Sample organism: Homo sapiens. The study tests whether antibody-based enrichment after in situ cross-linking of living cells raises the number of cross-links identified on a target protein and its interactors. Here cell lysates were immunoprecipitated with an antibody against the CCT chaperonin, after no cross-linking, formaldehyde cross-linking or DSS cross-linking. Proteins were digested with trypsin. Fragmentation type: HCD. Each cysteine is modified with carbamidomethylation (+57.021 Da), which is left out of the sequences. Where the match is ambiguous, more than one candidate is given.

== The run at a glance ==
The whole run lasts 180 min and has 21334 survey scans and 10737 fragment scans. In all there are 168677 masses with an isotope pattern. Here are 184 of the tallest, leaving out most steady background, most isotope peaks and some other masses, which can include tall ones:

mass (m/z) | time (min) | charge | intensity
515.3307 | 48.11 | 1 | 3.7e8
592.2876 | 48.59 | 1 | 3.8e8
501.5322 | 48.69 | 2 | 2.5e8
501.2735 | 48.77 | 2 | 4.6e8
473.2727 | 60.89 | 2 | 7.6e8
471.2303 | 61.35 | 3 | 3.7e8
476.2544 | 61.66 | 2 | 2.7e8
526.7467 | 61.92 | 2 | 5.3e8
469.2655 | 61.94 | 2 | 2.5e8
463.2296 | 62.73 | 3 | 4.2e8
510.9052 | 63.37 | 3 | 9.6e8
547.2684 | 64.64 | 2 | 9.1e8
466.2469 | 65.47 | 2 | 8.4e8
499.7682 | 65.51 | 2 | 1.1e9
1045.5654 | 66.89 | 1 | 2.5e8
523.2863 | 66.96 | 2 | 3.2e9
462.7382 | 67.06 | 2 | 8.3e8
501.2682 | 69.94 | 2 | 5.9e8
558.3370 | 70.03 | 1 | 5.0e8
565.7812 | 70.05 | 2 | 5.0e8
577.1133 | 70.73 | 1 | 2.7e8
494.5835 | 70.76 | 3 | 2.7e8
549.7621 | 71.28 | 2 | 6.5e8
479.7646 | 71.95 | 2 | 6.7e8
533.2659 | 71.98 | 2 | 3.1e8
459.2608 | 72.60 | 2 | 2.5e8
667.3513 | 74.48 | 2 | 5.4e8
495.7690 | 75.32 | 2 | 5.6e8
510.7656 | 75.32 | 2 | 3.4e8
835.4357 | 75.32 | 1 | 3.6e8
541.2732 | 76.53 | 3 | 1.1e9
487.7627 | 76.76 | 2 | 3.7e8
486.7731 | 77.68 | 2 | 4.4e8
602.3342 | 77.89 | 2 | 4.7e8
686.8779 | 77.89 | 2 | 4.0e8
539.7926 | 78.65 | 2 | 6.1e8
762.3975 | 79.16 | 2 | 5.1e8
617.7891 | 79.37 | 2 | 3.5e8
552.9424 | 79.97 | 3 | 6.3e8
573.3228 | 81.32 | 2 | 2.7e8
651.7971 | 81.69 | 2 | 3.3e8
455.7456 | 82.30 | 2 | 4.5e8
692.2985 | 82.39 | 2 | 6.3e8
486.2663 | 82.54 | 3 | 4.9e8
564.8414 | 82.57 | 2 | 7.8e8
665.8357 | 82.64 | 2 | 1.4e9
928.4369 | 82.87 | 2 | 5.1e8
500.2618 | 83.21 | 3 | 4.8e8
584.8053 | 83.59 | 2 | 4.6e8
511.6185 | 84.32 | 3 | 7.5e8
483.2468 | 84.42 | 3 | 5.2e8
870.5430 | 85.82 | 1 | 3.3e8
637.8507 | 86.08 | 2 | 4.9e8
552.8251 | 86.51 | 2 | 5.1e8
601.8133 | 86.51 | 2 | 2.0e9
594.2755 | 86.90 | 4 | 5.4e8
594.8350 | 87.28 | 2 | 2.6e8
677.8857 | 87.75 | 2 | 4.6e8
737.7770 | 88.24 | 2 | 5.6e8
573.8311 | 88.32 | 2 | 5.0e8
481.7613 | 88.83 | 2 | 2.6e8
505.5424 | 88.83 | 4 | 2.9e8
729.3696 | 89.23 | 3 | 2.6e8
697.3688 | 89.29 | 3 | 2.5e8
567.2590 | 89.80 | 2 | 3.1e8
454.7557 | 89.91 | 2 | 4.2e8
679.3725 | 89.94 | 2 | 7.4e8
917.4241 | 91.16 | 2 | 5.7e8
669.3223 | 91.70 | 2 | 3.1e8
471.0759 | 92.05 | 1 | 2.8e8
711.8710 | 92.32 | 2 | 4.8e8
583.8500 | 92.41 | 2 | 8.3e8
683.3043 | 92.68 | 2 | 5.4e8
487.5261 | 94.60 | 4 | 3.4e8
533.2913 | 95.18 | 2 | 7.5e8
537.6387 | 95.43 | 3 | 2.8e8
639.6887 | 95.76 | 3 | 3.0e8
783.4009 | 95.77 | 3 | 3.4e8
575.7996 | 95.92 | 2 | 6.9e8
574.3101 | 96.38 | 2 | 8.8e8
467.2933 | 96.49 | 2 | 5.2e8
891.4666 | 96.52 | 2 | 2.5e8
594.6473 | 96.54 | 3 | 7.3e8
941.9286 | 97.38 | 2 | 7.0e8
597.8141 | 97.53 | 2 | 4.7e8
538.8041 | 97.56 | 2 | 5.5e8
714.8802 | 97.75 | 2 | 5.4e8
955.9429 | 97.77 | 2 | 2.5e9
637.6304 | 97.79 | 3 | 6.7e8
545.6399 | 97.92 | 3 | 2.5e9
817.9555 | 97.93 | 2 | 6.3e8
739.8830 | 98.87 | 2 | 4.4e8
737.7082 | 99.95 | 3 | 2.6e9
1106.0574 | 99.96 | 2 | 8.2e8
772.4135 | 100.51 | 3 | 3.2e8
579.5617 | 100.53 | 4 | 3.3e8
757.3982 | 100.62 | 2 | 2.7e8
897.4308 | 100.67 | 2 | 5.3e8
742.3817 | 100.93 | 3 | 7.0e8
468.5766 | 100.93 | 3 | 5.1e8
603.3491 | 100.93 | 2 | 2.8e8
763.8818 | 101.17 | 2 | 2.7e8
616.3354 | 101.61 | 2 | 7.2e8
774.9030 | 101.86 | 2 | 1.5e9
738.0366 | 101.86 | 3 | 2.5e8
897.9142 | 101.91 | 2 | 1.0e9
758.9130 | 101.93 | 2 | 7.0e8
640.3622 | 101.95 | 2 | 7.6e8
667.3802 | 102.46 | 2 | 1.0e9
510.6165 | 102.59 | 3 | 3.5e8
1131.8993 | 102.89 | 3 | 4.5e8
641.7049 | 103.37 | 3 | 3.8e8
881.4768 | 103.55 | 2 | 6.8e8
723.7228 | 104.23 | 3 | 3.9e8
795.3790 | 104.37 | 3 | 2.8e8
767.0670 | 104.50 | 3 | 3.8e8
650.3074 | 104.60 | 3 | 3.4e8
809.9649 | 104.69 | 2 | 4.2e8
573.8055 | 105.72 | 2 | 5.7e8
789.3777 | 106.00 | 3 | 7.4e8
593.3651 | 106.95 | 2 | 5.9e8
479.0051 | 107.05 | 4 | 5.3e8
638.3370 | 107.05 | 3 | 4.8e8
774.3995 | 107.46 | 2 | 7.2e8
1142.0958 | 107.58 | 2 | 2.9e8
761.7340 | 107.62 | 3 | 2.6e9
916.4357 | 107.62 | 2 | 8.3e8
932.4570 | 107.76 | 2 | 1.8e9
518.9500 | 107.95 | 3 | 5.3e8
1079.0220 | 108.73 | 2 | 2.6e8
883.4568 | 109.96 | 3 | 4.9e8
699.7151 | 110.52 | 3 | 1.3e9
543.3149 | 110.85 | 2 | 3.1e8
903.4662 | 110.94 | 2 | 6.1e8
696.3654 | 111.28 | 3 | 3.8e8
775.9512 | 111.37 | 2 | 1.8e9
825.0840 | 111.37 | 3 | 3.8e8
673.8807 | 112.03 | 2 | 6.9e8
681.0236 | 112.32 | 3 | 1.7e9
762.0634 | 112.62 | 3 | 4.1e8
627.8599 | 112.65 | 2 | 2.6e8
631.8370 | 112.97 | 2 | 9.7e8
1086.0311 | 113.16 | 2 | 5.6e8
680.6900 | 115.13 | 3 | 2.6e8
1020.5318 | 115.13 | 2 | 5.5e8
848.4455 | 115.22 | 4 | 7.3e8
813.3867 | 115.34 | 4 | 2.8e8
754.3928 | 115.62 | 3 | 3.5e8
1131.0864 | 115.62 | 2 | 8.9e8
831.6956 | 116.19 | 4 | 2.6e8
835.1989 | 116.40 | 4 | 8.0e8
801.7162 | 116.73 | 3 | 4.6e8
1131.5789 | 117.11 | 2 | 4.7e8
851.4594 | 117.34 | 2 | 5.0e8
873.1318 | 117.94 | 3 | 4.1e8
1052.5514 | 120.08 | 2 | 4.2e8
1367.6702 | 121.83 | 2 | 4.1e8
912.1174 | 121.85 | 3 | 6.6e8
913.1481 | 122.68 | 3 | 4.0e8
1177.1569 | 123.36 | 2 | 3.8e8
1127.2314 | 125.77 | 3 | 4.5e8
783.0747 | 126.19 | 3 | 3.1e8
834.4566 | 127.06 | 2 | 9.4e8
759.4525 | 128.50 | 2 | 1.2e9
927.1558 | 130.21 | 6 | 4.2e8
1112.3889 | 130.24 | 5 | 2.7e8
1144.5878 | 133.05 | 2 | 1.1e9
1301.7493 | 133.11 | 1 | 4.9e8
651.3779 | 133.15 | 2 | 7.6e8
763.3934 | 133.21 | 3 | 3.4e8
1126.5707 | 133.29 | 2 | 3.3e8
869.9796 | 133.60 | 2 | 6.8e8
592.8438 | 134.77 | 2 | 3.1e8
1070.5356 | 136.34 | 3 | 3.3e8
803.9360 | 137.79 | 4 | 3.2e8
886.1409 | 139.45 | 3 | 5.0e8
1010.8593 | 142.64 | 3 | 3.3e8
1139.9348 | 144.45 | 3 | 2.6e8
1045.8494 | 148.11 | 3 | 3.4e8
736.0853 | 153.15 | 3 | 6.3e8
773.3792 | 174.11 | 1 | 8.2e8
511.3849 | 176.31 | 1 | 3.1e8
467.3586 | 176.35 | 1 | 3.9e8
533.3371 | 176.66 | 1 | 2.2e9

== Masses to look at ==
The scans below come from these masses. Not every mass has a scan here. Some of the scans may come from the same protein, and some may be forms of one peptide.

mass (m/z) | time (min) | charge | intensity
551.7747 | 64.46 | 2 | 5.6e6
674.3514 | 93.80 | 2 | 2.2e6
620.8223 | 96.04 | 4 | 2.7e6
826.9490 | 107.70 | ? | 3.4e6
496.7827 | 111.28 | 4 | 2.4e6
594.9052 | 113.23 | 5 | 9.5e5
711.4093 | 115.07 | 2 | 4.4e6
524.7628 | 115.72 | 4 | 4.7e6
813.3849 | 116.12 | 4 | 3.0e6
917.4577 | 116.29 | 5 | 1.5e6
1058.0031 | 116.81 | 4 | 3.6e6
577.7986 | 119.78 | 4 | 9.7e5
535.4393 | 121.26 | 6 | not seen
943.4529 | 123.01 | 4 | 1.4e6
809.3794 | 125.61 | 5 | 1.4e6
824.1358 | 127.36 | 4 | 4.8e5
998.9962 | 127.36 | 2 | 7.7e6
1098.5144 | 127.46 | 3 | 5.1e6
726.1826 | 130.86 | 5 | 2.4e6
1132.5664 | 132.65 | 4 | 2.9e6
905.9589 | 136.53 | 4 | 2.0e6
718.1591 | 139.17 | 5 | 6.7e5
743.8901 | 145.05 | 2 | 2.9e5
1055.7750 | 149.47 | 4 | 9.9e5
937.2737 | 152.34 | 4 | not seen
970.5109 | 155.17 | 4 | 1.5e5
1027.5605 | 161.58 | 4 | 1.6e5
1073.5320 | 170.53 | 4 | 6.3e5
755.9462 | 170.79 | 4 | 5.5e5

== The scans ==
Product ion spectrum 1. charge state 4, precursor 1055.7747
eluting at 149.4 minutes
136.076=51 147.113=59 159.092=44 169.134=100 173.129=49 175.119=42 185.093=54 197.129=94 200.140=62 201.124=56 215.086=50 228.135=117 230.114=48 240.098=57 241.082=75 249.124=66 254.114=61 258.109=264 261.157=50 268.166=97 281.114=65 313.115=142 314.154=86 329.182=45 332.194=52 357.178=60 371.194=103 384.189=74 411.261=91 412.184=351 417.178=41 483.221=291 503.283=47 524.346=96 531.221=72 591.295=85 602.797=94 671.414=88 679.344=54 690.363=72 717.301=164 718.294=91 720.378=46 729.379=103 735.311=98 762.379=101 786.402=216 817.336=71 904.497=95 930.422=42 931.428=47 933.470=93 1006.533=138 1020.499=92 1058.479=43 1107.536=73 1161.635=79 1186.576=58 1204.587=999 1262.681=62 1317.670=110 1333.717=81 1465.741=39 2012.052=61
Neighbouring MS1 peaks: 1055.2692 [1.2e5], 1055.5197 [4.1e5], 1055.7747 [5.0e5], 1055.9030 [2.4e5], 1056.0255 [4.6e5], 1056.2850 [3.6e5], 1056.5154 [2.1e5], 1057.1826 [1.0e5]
Hits: {"EFGTNWPVYMTKPDGTYIVMTVQELLPSSFGPEDLQK picked at isotope +2": "probable, 90%"}
Protein: Cytidine deaminase (CDA, P32320)
Peaks accounted for:
imm(Y) 136.076
y1 147.113
imm(W) 159.092
internal PV-CO 169.134
internal TV-CO 173.129
internal PS 185.093
internal PV 197.129
internal VQ-CO 200.140
internal TV 201.124
internal VQ 228.135
internal QE-CO 230.114
internal QE-H2O 240.098
a2 249.124
internal QE 258.109
internal TVQ 329.182
internal VQE 357.178
internal QEL 371.194
internal LLPS 411.261
b4-H2O 417.178
y4 503.283
b5-H2O 531.221
y11²⁺ 602.797
b6-H2O 717.301
internal PVYMTK 720.378
y6 729.379
b6 735.311
y7 786.402
b8 931.428
y8 933.470
y9 1020.499
y10 1107.536
y11-H2O 1186.576
y11 1204.587
y12 1317.670

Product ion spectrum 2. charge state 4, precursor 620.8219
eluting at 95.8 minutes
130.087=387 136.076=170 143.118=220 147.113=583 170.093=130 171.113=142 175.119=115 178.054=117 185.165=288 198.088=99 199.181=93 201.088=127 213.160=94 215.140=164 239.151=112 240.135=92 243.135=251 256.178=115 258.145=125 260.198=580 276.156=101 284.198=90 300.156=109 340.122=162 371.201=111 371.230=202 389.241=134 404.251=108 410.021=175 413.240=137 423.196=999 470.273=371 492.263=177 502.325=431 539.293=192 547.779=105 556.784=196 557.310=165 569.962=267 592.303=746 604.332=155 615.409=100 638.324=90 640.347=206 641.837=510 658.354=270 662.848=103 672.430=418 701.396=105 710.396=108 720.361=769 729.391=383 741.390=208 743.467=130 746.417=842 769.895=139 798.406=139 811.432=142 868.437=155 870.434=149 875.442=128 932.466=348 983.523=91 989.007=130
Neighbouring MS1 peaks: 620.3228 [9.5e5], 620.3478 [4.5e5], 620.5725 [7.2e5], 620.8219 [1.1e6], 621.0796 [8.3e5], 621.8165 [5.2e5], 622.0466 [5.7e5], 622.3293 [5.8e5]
Hits: unassigned

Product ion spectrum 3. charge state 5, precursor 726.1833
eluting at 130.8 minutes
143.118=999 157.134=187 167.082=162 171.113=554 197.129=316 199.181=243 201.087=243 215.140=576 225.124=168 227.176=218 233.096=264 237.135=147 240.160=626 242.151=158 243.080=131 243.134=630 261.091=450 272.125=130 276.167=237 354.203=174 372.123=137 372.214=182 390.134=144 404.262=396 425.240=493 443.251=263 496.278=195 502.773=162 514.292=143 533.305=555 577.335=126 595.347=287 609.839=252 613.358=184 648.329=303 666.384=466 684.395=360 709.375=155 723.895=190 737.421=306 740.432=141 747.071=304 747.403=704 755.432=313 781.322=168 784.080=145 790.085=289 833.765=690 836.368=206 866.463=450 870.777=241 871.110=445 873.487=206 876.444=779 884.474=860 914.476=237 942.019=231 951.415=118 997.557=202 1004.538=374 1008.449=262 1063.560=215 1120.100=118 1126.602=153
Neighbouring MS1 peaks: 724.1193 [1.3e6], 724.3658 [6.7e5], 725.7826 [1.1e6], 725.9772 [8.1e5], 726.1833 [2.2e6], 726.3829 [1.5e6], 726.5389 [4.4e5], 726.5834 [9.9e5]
Hits: no reliable match

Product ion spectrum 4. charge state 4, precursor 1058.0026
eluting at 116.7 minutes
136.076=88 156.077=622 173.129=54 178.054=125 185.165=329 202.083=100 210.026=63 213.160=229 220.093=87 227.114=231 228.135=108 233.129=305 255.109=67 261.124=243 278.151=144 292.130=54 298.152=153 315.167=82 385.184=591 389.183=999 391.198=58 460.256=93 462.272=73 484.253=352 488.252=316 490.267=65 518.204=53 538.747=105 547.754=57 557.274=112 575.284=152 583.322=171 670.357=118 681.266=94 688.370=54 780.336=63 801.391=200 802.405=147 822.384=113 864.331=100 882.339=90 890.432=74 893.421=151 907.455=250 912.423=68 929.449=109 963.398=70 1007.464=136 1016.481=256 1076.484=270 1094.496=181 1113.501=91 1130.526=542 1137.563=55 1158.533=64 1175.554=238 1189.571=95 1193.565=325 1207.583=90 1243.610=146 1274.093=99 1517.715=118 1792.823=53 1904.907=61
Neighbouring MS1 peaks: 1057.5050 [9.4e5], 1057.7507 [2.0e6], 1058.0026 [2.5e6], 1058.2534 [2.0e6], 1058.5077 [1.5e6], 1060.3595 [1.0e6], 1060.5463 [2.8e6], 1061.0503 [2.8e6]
Hits: {"NTSSETTMEEELGLVGATADDTEAELIRGICEMELLDGK picked at isotope +1": "possible, 40%", "N[+0.9840]TSSETTMEEELGLVGATADDTEAELIRGICEMELLDGK": "unlikely, 5%", "something else": "possible, 55%"}
Protein: Condensin complex subunit 1 (NCAPD2, Q15021), if the peptide is right
Peaks accounted for (first sequence):
y9-H2O²⁺ 538.747
y9²⁺ 547.754
y9-H2O 1076.484
y9 1094.496
y21²⁺ 1189.571
y10 1207.583

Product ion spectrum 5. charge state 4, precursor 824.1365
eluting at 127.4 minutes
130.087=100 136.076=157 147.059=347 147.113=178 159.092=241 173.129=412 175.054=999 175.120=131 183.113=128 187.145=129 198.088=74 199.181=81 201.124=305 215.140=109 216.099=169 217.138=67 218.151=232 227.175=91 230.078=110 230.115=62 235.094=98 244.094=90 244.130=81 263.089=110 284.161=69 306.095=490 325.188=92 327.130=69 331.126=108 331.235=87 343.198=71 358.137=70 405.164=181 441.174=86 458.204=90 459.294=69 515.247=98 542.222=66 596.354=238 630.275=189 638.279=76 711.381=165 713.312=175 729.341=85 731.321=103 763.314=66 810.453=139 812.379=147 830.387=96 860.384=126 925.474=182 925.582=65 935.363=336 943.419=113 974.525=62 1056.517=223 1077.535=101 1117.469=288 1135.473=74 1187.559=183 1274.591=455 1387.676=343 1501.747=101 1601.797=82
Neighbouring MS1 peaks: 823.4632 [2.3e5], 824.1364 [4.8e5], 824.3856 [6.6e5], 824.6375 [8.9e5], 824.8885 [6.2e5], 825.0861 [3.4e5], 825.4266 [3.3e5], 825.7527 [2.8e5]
Hits: {"[+43.0058]-MMVDKDGDVTVTNDGATILSMMDVDHQIAK": "probable, 90%"}
Protein: T-complex protein 1 subunit epsilon (CCT5, P48643)
Peaks accounted for:
y1-NH3 130.087
a1 147.059
y1 147.113
b1 175.054
internal TI-CO 187.145
internal TN-H2O 198.088
internal IL-CO 199.181
y2-NH3 201.124
internal TI 215.140
internal TN 216.099
y2 218.151
internal IL 227.175
internal ND 230.078
internal GAT 230.115
internal MM-CO 235.094
internal DGA 244.094
internal DK 244.130
internal MM 263.089
b2 306.095
internal TND 331.126
y3 331.235
internal VDK 343.198
internal NDGA 358.137
b3 405.164
y4 459.294
y5 596.354
b5-H2O 630.275
y6 711.381
b6 763.314
y7 810.453
y8 925.474
b8 935.363
y9 1056.517
b10-H2O 1117.469
b10 1135.473
y10 1187.559
y11 1274.591
y12 1387.676
y14 1601.797

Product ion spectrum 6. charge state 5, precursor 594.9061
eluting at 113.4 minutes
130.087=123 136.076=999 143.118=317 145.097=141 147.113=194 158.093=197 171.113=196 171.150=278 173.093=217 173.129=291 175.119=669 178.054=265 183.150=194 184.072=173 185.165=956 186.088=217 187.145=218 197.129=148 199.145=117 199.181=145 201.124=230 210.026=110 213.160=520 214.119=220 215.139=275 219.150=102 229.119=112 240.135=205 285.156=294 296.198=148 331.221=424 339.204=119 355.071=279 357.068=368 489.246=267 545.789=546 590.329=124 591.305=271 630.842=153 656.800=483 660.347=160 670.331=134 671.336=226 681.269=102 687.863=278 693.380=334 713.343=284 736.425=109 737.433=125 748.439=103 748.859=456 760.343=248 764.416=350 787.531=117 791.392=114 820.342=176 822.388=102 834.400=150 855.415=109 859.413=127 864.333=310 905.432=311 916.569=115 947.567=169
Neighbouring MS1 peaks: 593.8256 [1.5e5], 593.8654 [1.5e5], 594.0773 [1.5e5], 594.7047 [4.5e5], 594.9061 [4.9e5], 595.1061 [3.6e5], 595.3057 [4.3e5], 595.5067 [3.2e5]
Hits: {"VVNSCHRQMAEIAVNAVLTVADMERR picked at isotope +1": "probable, 90%"}
Protein: T-complex protein 1 subunit epsilon (CCT5, P48643)
Peaks accounted for:
y1-NH3 158.093
a2 171.150
y1 175.119
b2 199.145
internal AVN 285.156
y2 331.221
y8²⁺ 489.246
y9²⁺ 545.789
y4 591.305
y11²⁺ 630.842
b11²⁺ 656.800
y12²⁺ 687.863
b12²⁺ 713.343
b13²⁺ 748.859
y6-NH3 760.343
b15²⁺ 855.415
y7-NH3 859.413

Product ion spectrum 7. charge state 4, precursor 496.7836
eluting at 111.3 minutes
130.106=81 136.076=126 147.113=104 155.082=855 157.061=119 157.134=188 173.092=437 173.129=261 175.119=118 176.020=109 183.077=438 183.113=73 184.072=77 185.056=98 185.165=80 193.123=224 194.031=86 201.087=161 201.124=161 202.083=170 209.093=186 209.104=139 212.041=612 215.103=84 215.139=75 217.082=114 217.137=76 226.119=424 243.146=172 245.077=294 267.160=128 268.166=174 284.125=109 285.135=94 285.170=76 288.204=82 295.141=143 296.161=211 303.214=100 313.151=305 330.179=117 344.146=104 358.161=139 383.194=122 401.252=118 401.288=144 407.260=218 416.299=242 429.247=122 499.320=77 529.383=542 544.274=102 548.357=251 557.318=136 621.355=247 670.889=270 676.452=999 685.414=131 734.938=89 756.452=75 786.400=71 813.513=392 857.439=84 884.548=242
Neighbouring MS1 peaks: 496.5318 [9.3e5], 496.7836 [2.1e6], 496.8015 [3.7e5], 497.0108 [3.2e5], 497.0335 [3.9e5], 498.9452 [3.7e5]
Hits: {"EALSNKVDELAHFLLRK picked at isotope +1": "confident, 99%"}
Protein: Melanoma-associated antigen 4 (MAGEA4, P43358)
Peaks accounted for:
y1 147.113
a2 173.092
internal LS-CO 173.129
b2-H2O 183.077
internal LS-H2O 183.113
internal SN-H2O 184.072
b2 201.087
internal LS 201.124
internal SN 202.083
internal AH 209.104
internal VD 215.103
internal DE-CO 217.082
internal NK 243.146
internal DE 245.077
internal HF 285.135
b3-H2O 296.161
y2 303.214
internal SNK 330.179
internal VDE 344.146
internal DEL 358.161
b4-H2O 383.194
y6²⁺ 407.260
y3 416.299
internal SNKV 429.247
y8²⁺ 499.320
y4 529.383
y14³⁺ 557.318
y10²⁺ 621.355
y11²⁺ 670.889
y5 676.452
y12²⁺ 734.938
y6 813.513
b8 857.439
y7 884.548

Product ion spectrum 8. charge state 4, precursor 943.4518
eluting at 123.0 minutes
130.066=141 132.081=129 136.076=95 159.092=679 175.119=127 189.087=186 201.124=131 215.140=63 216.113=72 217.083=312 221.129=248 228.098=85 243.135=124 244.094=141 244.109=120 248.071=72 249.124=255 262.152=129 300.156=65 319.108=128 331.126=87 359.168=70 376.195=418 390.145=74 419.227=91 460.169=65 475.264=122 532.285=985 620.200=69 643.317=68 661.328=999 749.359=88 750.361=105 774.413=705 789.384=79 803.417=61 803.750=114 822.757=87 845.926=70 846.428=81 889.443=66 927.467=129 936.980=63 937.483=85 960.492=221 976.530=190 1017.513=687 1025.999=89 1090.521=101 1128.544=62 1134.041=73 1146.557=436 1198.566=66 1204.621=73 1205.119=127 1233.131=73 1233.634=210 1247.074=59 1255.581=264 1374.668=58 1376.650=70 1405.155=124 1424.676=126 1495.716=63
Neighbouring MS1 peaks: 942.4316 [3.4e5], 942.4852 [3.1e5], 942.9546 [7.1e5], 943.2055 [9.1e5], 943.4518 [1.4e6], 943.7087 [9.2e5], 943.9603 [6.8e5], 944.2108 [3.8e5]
Hits: {"SENPGEISLREHEVLSLCSEQDIEGWLEGVNSR picked at isotope +2": "confident, 99%"}
Protein: Sorting nexin-18 (SNX18, Q96RF0)
Peaks accounted for:
imm(W) 159.092
y1 175.119
a2 189.087
internal IS 201.124
internal EI-CO 215.140
internal GW-CO 216.113
b2 217.083
internal EI 243.135
internal EN 244.094
internal GW 244.109
internal CS 248.071
y2 262.152
internal GEI 300.156
b3 331.126
y3-NH3 359.168
y3 376.195
internal SEQD 460.169
y4 475.264
y5 532.285
y6-H2O 643.317
y6 661.328
y7 774.413
b14²⁺ 789.384
b15²⁺ 845.926
b15²⁺ iso1 846.428
b16²⁺ 889.443
b17-H2O²⁺ 936.980
b17-H2O²⁺ iso1 937.483
y8 960.492
y9 1017.513
b18²⁺ 1025.999
y10-H2O 1128.544
b20²⁺ 1134.041
y10 1146.557
b22-NH3²⁺ 1247.074
b22²⁺ 1255.581
y12 1374.668
b24²⁺ 1376.650
b25²⁺ 1405.155

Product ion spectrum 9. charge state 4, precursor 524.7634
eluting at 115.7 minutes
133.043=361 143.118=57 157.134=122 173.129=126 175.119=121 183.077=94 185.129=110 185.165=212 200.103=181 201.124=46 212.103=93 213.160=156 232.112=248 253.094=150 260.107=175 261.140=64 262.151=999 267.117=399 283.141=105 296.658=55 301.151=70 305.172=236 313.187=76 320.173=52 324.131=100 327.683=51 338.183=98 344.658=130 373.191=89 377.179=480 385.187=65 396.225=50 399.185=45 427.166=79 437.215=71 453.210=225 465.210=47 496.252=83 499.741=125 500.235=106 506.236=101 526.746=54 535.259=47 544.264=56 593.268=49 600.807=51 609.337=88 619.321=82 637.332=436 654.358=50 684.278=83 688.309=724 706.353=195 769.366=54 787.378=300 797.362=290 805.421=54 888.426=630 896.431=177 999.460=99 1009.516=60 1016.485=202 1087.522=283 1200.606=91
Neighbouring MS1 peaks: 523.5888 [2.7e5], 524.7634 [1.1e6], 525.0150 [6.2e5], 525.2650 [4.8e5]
Hits: {"LLVDMDPRM[+15.9949]LVSCIDFR": "possible, 45%", "LLVDM[+15.9949]DPRMLVSCIDFR": "possible, 40%", "something else": "unlikely, 15%"}
Protein: Mitochondrial enolase superfamily member 1 (ENOSF1, Q7L5Y1)
Peaks accounted for (first sequence):
imm(C(cam)) 133.043
y1 175.119
y6²⁺ 399.185
y3 437.215
y8-H2O²⁺ 496.252
b9-H2O²⁺ 535.259
b9²⁺ 544.264
b10²⁺ 600.807
y6 797.362
y7 896.431
y8 1009.516
b9 1087.522
b10 1200.606

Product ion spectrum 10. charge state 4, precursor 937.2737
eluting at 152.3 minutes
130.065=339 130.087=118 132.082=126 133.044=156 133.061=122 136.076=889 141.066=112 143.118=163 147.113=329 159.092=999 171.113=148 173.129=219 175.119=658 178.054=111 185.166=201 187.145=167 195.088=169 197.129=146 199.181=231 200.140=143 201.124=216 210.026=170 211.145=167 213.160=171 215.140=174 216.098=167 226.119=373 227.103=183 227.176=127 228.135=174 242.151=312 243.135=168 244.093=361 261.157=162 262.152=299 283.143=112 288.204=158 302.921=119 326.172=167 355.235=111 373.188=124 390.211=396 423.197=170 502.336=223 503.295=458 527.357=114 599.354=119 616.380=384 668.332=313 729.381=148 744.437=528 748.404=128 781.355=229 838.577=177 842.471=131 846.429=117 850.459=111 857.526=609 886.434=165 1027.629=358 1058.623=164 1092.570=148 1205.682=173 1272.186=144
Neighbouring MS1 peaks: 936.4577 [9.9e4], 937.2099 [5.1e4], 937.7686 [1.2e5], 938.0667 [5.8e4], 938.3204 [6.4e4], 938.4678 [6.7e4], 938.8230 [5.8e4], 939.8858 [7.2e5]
Hits: {"IPEFELLWKDIIHNPQALSPQFTGILQLLQSR picked at isotope +1": "probable, 85%", "something else": "unlikely, 15%"}
Protein: Integrator complex subunit 3 (INTS3, Q68E01)
Peaks accounted for:
imm(W) 159.092
y1 175.119
b2 211.145
y2 262.152
internal ILQ 355.235
y3-NH3 373.188
y3 390.211
y4 503.295
y5-NH3 599.354
y5 616.380
b6 729.381
y6 744.437
b7 842.471
y7 857.526
y9 1027.629

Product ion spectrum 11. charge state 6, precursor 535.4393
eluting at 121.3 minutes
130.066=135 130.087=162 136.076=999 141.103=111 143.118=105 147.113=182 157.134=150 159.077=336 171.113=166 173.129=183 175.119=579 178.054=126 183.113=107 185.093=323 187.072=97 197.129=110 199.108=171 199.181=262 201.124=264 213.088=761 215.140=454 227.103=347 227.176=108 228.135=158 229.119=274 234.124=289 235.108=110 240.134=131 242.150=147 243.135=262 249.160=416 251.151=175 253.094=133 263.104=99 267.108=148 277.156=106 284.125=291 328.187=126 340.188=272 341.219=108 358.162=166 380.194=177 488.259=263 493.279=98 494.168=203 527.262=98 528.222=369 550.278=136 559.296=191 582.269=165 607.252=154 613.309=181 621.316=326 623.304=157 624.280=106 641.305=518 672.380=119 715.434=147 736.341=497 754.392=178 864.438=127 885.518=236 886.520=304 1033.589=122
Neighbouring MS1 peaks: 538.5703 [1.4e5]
Hits: {"NFEHLIPDAPELIHDFLVNEKDASCKR": "probable, 90%"}
Protein: Coatomer subunit beta (COPB1, P53618)
Peaks accounted for:
y1 175.119
a2 234.124
internal PDA 284.125
internal PEL 340.188
internal EHL 380.194
internal EHLI 493.279
internal FEHL 527.262
b4 528.222
y4 550.278
a5 613.309
y5 621.316
internal PDAPEL 623.304
b5-NH3 624.280
b5 641.305
y6 736.341
b6 754.392
y7 864.438

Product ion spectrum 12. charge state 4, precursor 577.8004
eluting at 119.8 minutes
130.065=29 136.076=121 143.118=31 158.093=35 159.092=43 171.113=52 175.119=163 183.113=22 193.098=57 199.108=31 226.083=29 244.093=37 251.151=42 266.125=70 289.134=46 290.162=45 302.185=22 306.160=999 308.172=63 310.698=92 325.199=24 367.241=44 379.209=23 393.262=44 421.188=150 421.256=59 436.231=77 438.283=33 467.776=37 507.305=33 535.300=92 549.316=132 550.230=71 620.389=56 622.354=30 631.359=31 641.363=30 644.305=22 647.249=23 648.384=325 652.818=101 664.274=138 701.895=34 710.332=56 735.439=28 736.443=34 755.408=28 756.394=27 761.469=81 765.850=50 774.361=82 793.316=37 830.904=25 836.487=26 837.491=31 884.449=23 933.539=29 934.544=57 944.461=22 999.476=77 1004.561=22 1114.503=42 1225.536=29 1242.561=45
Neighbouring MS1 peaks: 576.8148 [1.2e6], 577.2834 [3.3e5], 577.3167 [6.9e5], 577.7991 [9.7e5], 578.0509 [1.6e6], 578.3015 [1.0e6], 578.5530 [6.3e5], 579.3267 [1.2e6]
Hits: {"LGLHQVLQDLREIENEDMR": "confident, 98%"}
Protein: Protein diaphanous homolog 1 (DIAPH1, O60610)
Peaks accounted for:
a2 143.118
y1-NH3 158.093
b2 171.113
y1 175.119
internal QD 244.093
internal LH 251.151
internal HQ 266.125
y2-NH3 289.134
y2 306.160
internal GLH 308.172
internal LHQ 379.209
a4 393.262
y3 421.188
b4 421.256
internal GLHQ 436.231
b5 549.316
y4 550.230
a6 620.389
b6-NH3 631.359
y10-NH3²⁺ 644.305
y5-NH3 647.249
b6 648.384
y10²⁺ 652.818
y5 664.274
b12²⁺ 701.895
y11²⁺ 710.332
b7 761.469
y12-NH3²⁺ 765.850
y12²⁺ 774.361
y6 793.316
y13²⁺ 830.904
y15²⁺ 944.461
b9 1004.561

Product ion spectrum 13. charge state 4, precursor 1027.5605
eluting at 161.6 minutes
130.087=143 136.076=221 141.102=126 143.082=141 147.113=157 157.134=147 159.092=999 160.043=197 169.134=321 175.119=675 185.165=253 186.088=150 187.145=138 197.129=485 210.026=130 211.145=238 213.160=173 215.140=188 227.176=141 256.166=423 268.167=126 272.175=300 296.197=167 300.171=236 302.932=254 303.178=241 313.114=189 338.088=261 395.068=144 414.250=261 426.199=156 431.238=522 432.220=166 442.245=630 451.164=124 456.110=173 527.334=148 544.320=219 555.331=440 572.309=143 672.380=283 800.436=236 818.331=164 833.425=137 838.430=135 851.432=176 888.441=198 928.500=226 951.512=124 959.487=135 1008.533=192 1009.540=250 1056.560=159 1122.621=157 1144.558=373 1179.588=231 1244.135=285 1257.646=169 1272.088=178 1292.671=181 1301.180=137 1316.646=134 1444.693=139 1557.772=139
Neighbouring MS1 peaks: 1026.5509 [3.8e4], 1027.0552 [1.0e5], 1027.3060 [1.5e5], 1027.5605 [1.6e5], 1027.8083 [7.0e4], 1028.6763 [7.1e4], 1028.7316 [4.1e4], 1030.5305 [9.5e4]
Hits: {"AALWIGTTSFMILVLPVVFETEKLQMEQQQQLQQR picked at isotope +3": "probable, 90%"}
Protein: Mitochondrial import receptor subunit TOM22 homolog (TOMM22, Q9NS69)
Peaks accounted for:
b2 143.082
imm(W) 159.092
internal PV-CO 169.134
y1 175.119
internal LV-CO 185.165
internal PV 197.129
internal LP 211.145
internal LV 213.160
internal IL 227.176
b3 256.166
internal LW-CO 272.175
internal PVV 296.197
internal LW 300.171
y2 303.178
a4 414.250
y3 431.238
b4 442.245
a5 527.334
y4 544.320
b5 555.331
internal PVVFE 572.309
y5 672.380
y6 800.436
y7 928.500
y8 1056.560
b11 1179.588
y20²⁺ 1244.135
b12 1292.671
y10 1316.646
y11 1444.693
y12 1557.772

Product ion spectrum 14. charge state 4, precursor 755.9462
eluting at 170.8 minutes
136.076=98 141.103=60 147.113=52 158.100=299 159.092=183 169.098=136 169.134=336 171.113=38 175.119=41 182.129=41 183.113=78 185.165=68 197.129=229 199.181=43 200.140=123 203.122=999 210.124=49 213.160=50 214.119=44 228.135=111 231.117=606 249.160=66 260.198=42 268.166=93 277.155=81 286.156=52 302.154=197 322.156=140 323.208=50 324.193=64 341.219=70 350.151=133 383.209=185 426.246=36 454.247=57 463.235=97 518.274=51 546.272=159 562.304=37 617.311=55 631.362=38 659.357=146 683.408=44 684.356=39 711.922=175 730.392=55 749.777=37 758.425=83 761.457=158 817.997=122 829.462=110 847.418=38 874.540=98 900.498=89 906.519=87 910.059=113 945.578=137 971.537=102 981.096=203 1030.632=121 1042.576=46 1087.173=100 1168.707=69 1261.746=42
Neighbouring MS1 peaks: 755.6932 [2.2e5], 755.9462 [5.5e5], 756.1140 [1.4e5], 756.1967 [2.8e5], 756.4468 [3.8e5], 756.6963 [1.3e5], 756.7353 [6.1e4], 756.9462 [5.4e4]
Hits: {"MVAPVWYLVAAALLVGFILFLTRSRGR picked at isotope +1": "confident, 99%"}
Protein: DDRGK domain-containing protein 1 (DDRGK1, Q96HY6)
Peaks accounted for:
imm(Y) 136.076
internal AP-CO 141.103
imm(W) 159.092
internal AP 169.098
internal PV-CO 169.134
internal VA 171.113
y1 175.119
internal LV-CO 185.165
internal PV 197.129
a2 203.122
internal LV 213.160
internal AAA 214.119
b2 231.117
internal YL-CO 249.160
internal VAP 268.166
internal YL 277.155
internal VW 286.156
b3 302.154
internal WY-CO 322.156
internal WY 350.151
internal PVW 383.209
internal APVW 454.247
internal WYL 463.235
internal PVWY 546.272
internal VWYL 562.304
internal PVWYL 659.357
y11²⁺ 683.408
b6 684.356
y12²⁺ 711.922
internal PVWYLV 758.425
y13²⁺ 761.457
y14²⁺ 817.997
b7 847.418
y15²⁺ 874.540
y16²⁺ 910.059
y17²⁺ 945.578
y18²⁺ 981.096
y19²⁺ 1030.632
y20²⁺ 1087.173
y21²⁺ 1168.707
y22²⁺ 1261.746

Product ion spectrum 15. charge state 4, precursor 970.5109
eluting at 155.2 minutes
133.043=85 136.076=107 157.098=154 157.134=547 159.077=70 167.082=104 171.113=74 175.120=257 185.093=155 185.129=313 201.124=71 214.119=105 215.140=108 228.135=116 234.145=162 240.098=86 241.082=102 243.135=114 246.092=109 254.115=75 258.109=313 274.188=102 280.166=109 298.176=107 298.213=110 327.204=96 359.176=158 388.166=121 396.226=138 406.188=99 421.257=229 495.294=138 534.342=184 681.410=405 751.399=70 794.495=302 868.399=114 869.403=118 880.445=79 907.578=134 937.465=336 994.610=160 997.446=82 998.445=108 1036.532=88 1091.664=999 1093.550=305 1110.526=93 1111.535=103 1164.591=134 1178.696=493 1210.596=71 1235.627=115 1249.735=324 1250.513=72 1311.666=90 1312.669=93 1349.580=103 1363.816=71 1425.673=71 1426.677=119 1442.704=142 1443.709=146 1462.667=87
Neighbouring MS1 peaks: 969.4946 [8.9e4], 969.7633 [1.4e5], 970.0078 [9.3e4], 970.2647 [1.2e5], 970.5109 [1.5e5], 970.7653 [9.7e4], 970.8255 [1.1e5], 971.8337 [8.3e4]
Hits: {"AIIEEYLHLNDMKEAVQCVQELASPSLLFIFVR picked at isotope +3": "likely, 80%", "AIIEEYLHLNDMKEAVQ[+0.9840]CVQELASPSLLFIFVR picked at isotope +2": "unlikely, 5%", "AIIEEYLHLNDMKEAVQCVQ[+0.9840]ELASPSLLFIFVR picked at isotope +2": "unlikely, 5%"}
Protein: Eukaryotic translation initiation factor 4 gamma 1 (EIF4G1, Q04637)
Peaks accounted for (first sequence):
imm(C(cam)) 133.043
imm(Y) 136.076
internal SP-CO 157.098
a2 157.134
internal AS 159.077
internal SP-H2O 167.082
internal AV 171.113
y1 175.120
internal SP 185.093
b2 185.129
internal SL 201.124
internal IE-CO 215.140
internal LN 228.135
internal QE-H2O 240.098
internal IE 243.135
internal QE 258.109
y2 274.188
internal PSL-H2O 280.166
internal PSL 298.176
b3 298.213
internal VQC 388.166
y3 421.257
y4 534.342
y5 681.410
y6 794.495
y7 907.578
y8 994.610
y9 1091.664
y10 1178.696
y11 1249.735
b11 1311.666
b11 iso1 1312.669
b12-NH3 1425.673
b12-NH3 iso1 1426.677
b12 1442.704
b12 iso1 1443.709

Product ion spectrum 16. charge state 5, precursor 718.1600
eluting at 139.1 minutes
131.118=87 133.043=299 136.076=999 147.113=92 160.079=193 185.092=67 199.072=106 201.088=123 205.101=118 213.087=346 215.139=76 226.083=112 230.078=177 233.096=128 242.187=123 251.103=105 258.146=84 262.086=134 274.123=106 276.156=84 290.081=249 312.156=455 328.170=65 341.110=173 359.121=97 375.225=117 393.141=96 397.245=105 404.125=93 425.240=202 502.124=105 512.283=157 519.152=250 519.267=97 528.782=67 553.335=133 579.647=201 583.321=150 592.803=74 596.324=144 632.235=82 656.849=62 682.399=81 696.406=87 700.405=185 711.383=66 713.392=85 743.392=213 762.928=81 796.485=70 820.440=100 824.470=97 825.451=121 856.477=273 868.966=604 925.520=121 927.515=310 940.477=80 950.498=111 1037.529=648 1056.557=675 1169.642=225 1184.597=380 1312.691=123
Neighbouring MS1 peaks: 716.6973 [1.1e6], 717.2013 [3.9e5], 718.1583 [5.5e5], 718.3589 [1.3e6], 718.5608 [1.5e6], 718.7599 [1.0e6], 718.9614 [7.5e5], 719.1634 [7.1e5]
Hits: {"MTLLHFLAELCENDYPDVLKFPDELAHVEK": "confident, 99%"}
Protein: Protein diaphanous homolog 1 (DIAPH1, O60610)
Peaks accounted for:
imm(C(cam)) 133.043
imm(Y) 136.076
y1 147.113
internal PD-CO 185.092
internal AE 201.088
a2 205.101
internal PD 213.087
internal TL 215.139
internal ND 230.078
b2 233.096
internal LK 242.187
y2-H2O 258.146
internal CE-CO 262.086
internal LC 274.123
y2 276.156
internal CE 290.081
internal PDV 312.156
b3-H2O 328.170
internal END-H2O 341.110
internal END 359.121
y3 375.225
internal NDY 393.141
internal CEN 404.125
internal PDVL 425.240
y4 512.283
internal CEND 519.152
y9²⁺ 519.267
b9²⁺ 528.782
internal PDVLK 553.335
y15³⁺ 579.647
y5 583.321
y10²⁺ 592.803
b5 596.324
y11²⁺ 656.849
y6 696.406
internal PDVLKF 700.405
y12²⁺ 713.392
b6 743.392
y13²⁺ 762.928
y14²⁺ 820.440
y7 825.451
b7 856.477
y15²⁺ 868.966
b8 927.515
y8 940.477
y16²⁺ 950.498
y9 1037.529
b9 1056.557
b10 1169.642
y10 1184.597
y11 1312.691

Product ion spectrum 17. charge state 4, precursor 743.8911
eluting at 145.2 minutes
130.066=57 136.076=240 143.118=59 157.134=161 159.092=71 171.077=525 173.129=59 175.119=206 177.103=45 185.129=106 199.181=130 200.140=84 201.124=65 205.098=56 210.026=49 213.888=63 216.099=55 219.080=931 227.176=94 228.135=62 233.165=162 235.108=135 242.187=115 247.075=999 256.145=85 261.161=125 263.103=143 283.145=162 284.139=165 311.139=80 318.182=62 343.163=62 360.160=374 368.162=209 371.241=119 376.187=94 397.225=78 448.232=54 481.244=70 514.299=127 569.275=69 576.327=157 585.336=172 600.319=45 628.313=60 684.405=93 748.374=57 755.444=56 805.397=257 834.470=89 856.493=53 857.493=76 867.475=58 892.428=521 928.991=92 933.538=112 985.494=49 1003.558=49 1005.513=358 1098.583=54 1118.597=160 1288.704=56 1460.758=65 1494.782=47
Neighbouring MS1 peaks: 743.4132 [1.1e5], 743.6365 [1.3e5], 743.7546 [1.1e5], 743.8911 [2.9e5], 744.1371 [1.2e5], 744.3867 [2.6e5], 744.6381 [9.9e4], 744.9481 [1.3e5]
Hits: {"DMIFYGFLKPWLGDGLLLSGGDKWSR picked at isotope +1": "confident, 99%"}
Protein: Cytochrome P450 4F11 (CYP4F11, Q9HBI6)
Peaks accounted for:
imm(Y) 136.076
imm(W) 159.092
internal LS-CO 173.129
y1 175.119
internal GF-CO 177.103
internal LL-CO 199.181
internal LS 201.124
internal GF 205.098
a2 219.080
internal LL 227.176
internal IF-CO 233.165
internal LK 242.187
b2 247.075
internal PW-CO 256.145
internal IF 261.161
internal FY-CO 283.145
internal PW 284.139
internal FY 311.139
internal GFL 318.182
internal LGDG 343.163
b3 360.160
internal FYG 368.162
internal PWL 397.225
y3 448.232
internal IFYG 481.244
internal PWLGD 569.275
y4 576.327
y6 748.374
y7 805.397
y8 892.428
y17²⁺ 928.991
y9 1005.513
y10 1118.597
y12 1288.704
y14 1460.758

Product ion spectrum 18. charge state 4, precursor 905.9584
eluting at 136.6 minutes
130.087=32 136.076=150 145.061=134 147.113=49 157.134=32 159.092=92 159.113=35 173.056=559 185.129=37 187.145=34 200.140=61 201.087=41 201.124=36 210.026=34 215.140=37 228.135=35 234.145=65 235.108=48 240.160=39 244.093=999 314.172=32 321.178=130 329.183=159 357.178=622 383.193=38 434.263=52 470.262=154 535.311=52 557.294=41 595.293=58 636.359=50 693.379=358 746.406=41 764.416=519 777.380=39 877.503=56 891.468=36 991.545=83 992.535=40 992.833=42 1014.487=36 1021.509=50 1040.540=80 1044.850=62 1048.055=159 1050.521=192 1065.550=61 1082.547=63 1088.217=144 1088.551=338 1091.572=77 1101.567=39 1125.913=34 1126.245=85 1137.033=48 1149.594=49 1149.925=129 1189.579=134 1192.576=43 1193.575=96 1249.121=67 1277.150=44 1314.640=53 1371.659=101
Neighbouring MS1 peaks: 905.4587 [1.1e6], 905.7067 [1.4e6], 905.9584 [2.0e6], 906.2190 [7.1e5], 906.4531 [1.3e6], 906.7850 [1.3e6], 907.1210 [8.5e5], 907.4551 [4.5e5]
Hits: no reliable match

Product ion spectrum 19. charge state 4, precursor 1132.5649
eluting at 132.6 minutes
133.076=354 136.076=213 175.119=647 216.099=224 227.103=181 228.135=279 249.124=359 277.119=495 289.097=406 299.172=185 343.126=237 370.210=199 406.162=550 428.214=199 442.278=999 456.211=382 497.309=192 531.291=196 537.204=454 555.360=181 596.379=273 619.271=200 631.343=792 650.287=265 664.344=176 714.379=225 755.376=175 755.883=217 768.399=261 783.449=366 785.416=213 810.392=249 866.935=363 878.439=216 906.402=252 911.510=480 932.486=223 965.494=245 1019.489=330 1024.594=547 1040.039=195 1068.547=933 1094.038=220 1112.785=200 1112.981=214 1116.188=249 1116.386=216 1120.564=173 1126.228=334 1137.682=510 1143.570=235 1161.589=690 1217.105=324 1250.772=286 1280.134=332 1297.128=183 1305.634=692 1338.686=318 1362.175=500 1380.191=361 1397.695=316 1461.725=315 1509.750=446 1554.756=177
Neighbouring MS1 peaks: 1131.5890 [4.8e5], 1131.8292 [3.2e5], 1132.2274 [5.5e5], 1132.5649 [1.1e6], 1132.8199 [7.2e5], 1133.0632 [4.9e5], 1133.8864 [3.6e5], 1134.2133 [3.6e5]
Hits: {"FEEMIQQIKETGANLAICQWGFDDEANHLLLQNNLPAVR picked at isotope +1": "confident, 99%"}
Protein: T-complex protein 1 subunit epsilon (CCT5, P48643)
Peaks accounted for:
y1 175.119
internal NL 228.135
a2 249.124
b2 277.119
internal CQ 289.097
internal ANL 299.172
internal IQQ 370.210
b3 406.162
y4 442.278
b4 537.204
y5 555.360
b5 650.287
y7 783.449
b14²⁺ 810.392
b15²⁺ 866.935
b7 906.402
y8 911.510
b8 1019.489
y9 1024.594
y18²⁺ 1040.039
y19²⁺ 1068.547
b19-H2O²⁺ 1094.038
y10 1137.682
y20²⁺ 1161.589
y21-NH3²⁺ 1217.105
y11 1250.772
y22-NH3²⁺ 1297.128
y22²⁺ 1305.634
y23²⁺ 1362.175
y24²⁺ 1397.695

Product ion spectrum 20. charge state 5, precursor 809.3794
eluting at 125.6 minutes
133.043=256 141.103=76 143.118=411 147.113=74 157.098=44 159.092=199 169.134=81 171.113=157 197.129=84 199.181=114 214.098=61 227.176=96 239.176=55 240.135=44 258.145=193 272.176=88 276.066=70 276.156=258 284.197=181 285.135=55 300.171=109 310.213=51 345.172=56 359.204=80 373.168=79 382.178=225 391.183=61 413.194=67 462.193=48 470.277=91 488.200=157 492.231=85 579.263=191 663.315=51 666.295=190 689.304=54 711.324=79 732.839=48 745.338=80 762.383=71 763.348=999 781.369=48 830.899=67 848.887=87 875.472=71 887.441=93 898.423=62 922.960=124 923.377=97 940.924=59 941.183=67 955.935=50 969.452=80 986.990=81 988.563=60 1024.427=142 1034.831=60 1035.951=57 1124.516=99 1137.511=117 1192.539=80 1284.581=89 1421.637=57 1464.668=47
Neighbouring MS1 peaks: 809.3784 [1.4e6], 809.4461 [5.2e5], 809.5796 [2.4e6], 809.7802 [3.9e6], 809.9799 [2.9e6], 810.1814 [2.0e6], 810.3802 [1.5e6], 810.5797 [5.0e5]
Hits: {"GLIWWMNHMASHPVLAQCDVFQHFLTCPSSTDEK": "confident, 99%"}
Protein: Sorting nexin-18 (SNX18, Q96RF0)
Peaks accounted for:
imm(C(cam)) 133.043
a2 143.118
y1 147.113
imm(W) 159.092
internal PV-CO 169.134
b2 171.113
internal PV 197.129
internal LI-CO 199.181
internal LI 227.176
y2-H2O 258.145
internal IW-CO 272.176
internal CD 276.066
y2 276.156
b3 284.197
internal HF 285.135
internal IW 300.171
internal PVL 310.213
internal WW-CO 345.172
internal WW 373.168
y7²⁺ 382.178
y3 391.183
internal FQH 413.194
y8²⁺ 462.193
b4 470.277
internal PSSTD 488.200
y4 492.231
y5 579.263
y6 666.295
y12²⁺ 711.324
b12²⁺ 732.839
y7-H2O 745.338
y7 763.348
b13²⁺ 781.369
b14²⁺ 830.899
y14²⁺ 848.887
b15²⁺ 887.441
y15²⁺ 898.423
b16²⁺ 922.960
y8 923.377
y16²⁺ 955.935
b24³⁺ 969.452
b17²⁺ 986.990
y9 1024.427
y17²⁺ 1035.951
b19²⁺ 1124.516
y10 1137.511
y11 1284.581
y12 1421.637
b12 1464.668

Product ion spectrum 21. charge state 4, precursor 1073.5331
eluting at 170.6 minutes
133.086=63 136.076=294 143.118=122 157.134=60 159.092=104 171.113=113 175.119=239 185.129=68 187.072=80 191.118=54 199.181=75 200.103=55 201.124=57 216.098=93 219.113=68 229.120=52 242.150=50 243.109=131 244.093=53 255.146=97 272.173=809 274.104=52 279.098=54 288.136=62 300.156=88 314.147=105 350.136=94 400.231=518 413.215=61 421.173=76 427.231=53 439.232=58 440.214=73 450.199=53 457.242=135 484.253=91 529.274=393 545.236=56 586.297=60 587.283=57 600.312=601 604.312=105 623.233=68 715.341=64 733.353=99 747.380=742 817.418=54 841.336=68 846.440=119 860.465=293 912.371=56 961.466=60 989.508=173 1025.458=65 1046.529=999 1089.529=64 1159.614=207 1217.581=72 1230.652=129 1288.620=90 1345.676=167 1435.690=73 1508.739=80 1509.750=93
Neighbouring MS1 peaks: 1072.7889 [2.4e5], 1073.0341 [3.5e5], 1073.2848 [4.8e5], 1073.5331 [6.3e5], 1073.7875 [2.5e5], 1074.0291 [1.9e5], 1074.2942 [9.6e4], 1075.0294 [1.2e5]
Hits: {"GLSQAFELDQQAFSVGLNQAIAFTGDAYDAIGELFAEQPR picked at isotope +3": "probable, 90%", "GLSQAFELDQQAFSVGLN[+0.9840]QAIAFTGDAYDAIGELFAEQPR picked at isotope +2": "unlikely, 5%"}
Protein: Sorting nexin-18 (SNX18, Q96RF0)
Peaks accounted for (first sequence):
imm(Y) 136.076
a2 143.118
internal AI-CO 157.134
b2 171.113
y1 175.119
internal AI 185.129
internal DA 187.072
internal AF-CO 191.118
internal QA 200.103
internal LS 201.124
internal SQ 216.098
internal AF 219.113
internal LD 229.120
internal AIG 242.150
internal NQ 243.109
internal DQ 244.093
y2-NH3 255.146
y2 272.173
internal TGD 274.104
internal YD 279.098
internal DAI 300.156
internal NQA 314.147
internal DAY 350.136
y3 400.231
internal GLNQ 413.215
internal FTGD 421.173
internal LNQA 427.231
b5-H2O 439.232
b5-NH3 440.214
b5 457.242
y4 529.274
b6-H2O 586.297
b6-NH3 587.283
y5 600.312
b6 604.312
b7-H2O 715.341
b7 733.353
y6 747.380
b8 846.440
y7 860.465
b9 961.466
y8 989.508
y9 1046.529
b10 1089.529
y10 1159.614
b11 1217.581
y11 1230.652
b12 1288.620
y12 1345.676
b13 1435.690
y13 1508.739
y13 iso1 1509.750

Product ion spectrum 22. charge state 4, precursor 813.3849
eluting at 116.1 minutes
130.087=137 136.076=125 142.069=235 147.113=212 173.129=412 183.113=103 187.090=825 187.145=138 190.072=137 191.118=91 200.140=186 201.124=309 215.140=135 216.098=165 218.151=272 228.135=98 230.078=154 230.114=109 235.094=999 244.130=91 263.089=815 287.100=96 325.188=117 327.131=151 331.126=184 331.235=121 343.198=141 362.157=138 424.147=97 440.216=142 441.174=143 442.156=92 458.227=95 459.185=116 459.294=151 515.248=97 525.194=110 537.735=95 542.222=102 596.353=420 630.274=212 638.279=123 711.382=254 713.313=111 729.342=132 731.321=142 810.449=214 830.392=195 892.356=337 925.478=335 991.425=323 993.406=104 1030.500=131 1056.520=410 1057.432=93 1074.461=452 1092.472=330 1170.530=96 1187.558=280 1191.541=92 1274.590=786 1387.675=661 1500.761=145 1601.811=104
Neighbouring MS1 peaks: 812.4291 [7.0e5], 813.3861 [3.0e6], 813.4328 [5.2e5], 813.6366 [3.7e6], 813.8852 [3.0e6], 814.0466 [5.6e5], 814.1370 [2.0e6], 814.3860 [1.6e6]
Relative to scan 5, the neutral mass is about 43.01 Da lighter. Recurring here: that scan's y6, y7, y8, y9, y10, y11, y12 and y14. Shifted by that mass: that scan's b2 to 263.089, b3 to 362.157, b8 to 892.356, b10 to 1092.472.
Hits: {"MMVDKDGDVTVTNDGATILSMMDVDHQIAK": "confident, 99%"}
Protein: T-complex protein 1 subunit epsilon (CCT5, P48643)
Peaks accounted for:
y1-NH3 130.087
y1 147.113
internal TI-CO 187.145
y2-H2O 200.140
y2-NH3 201.124
internal TI 215.140
internal TN 216.098
y2 218.151
internal ND 230.078
internal GAT 230.114
a2 235.094
internal DK 244.130
b2 263.089
internal NDG 287.100
internal TND 331.126
y3 331.235
internal VDK 343.198
b3 362.157
internal VDKD 458.227
y4 459.294
b10-H2O²⁺ 537.735
y5 596.353
b12-NH3²⁺ 638.279
y6 711.382
y7 810.449
b8 892.356
y8 925.478
b9 991.425
y19²⁺ 1030.500
y9 1056.520
b10-H2O 1074.461
b10 1092.472
y10-NH3 1170.530
y10 1187.558
b11 1191.541
y11 1274.590
y12 1387.675
y13 1500.761
y14 1601.811

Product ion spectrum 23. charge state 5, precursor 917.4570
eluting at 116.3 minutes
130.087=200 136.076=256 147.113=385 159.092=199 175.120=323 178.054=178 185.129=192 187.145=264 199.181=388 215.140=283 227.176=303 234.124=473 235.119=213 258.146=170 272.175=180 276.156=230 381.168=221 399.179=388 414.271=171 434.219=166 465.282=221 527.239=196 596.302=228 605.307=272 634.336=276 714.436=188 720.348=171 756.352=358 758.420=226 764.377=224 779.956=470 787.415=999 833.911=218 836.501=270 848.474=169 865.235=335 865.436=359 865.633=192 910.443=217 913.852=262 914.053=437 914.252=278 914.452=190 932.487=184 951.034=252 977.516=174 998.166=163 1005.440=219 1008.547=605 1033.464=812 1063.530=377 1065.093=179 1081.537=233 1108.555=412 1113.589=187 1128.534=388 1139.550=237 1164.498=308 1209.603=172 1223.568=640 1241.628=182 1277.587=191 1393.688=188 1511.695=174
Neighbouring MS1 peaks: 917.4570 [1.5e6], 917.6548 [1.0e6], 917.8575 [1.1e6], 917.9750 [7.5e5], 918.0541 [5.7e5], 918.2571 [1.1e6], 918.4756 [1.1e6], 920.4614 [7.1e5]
Hits: {"NFHQYSVEGGKETLTPSELRDLVTQQLPHLMPSNCGLEEK picked at isotope +1": "probable, 85%", "something else": "unlikely, 15%"}
Protein: Protein S100-A14 (S100A14, Q9HCY8)
Peaks accounted for:
y1-NH3 130.087
imm(Y) 136.076
y1 147.113
a2 234.124
y2-H2O 258.146
y2 276.156
b3-H2O 381.168
b3 399.179
b4 527.239
y13²⁺ 756.352
precursor-NH3⁵⁺ 913.852
precursor-NH3⁵⁺ iso1 914.053
precursor-NH3⁵⁺ iso2 914.252
precursor-NH3⁵⁺ iso3 914.452
y26³⁺ 998.166
b8 1005.440
y9 1033.464
y10 1164.498
y11 1277.587
y13 1511.695

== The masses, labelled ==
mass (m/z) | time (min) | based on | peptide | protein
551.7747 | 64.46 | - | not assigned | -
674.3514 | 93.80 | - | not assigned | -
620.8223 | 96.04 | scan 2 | not assigned | -
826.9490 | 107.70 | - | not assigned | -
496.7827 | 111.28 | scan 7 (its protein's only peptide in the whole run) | EALSNKVDELAHFLLRK picked at isotope +1 | MAGEA4 (rests on one peptide)
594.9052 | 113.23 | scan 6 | VVNSCHRQMAEIAVNAVLTVADMERR picked at isotope +1 | CCT5
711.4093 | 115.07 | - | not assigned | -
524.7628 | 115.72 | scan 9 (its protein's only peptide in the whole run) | LLVDMDPRM[+15.9949]LVSCIDFR (site uncertain) | ENOSF1 (rests on one peptide)
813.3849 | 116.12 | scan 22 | MMVDKDGDVTVTNDGATILSMMDVDHQIAK | CCT5
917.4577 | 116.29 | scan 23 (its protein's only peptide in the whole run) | NFHQYSVEGGKETLTPSELRDLVTQQLPHLMPSNCGLEEK picked at isotope +1 | S100A14 (rests on one peptide)
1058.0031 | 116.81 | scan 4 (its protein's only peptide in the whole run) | NTSSETTMEEELGLVGATADDTEAELIRGICEMELLDGK picked at isotope +1 (only a guess) | NCAPD2, if the peptide is right (rests on one peptide)
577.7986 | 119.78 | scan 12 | LGLHQVLQDLREIENEDMR | DIAPH1
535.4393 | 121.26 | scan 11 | NFEHLIPDAPELIHDFLVNEKDASCKR | COPB1
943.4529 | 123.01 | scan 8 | SENPGEISLREHEVLSLCSEQDIEGWLEGVNSR picked at isotope +2 | SNX18
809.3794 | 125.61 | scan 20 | GLIWWMNHMASHPVLAQCDVFQHFLTCPSSTDEK | SNX18
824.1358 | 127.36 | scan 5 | [+43.0058]-MMVDKDGDVTVTNDGATILSMMDVDHQIAK | CCT5
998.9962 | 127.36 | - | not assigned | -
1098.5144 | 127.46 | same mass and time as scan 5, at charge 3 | [+43.0058]-MMVDKDGDVTVTNDGATILSMMDVDHQIAK | CCT5
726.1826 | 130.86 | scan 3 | not assigned | -
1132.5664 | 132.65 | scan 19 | FEEMIQQIKETGANLAICQWGFDDEANHLLLQNNLPAVR picked at isotope +1 | CCT5
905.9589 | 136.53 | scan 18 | not assigned | -
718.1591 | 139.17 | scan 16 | MTLLHFLAELCENDYPDVLKFPDELAHVEK | DIAPH1
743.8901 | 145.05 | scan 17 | DMIFYGFLKPWLGDGLLLSGGDKWSR picked at isotope +1 | CYP4F11
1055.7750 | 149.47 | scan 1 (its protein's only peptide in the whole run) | EFGTNWPVYMTKPDGTYIVMTVQELLPSSFGPEDLQK picked at isotope +2 | CDA (rests on one peptide)
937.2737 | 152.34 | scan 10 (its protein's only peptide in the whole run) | IPEFELLWKDIIHNPQALSPQFTGILQLLQSR picked at isotope +1 | INTS3 (rests on one peptide)
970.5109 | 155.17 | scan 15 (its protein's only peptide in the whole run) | AIIEEYLHLNDMKEAVQCVQELASPSLLFIFVR picked at isotope +3 (uncertain) | EIF4G1 (rests on one peptide)
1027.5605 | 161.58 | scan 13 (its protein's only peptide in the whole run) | AALWIGTTSFMILVLPVVFETEKLQMEQQQQLQQR picked at isotope +3 | TOMM22 (rests on one peptide)
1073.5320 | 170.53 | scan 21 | GLSQAFELDQQAFSVGLNQAIAFTGDAYDAIGELFAEQPR picked at isotope +3 | SNX18
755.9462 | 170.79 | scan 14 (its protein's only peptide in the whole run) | MVAPVWYLVAAALLVGFILFLTRSRGR picked at isotope +1 | DDRGK1 (rests on one peptide)

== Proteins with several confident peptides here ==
- Scans 5, 6, 19 and 22: 3 peptides of T-complex protein 1 subunit epsilon (CCT5, P48643). These scans cover residues 60-89, 177-202 and 285-323 of its 541 residues.
- Scans 8, 20 and 21: 3 peptides of Sorting nexin-18 (SNX18, Q96RF0). These scans cover residues 13-45, 355-388 and 473-512 of its 628 residues.
- Scans 12 and 16: 2 peptides of Protein diaphanous homolog 1 (DIAPH1, O60610). These scans cover residues 341-359 and 1017-1046 of its 1272 residues.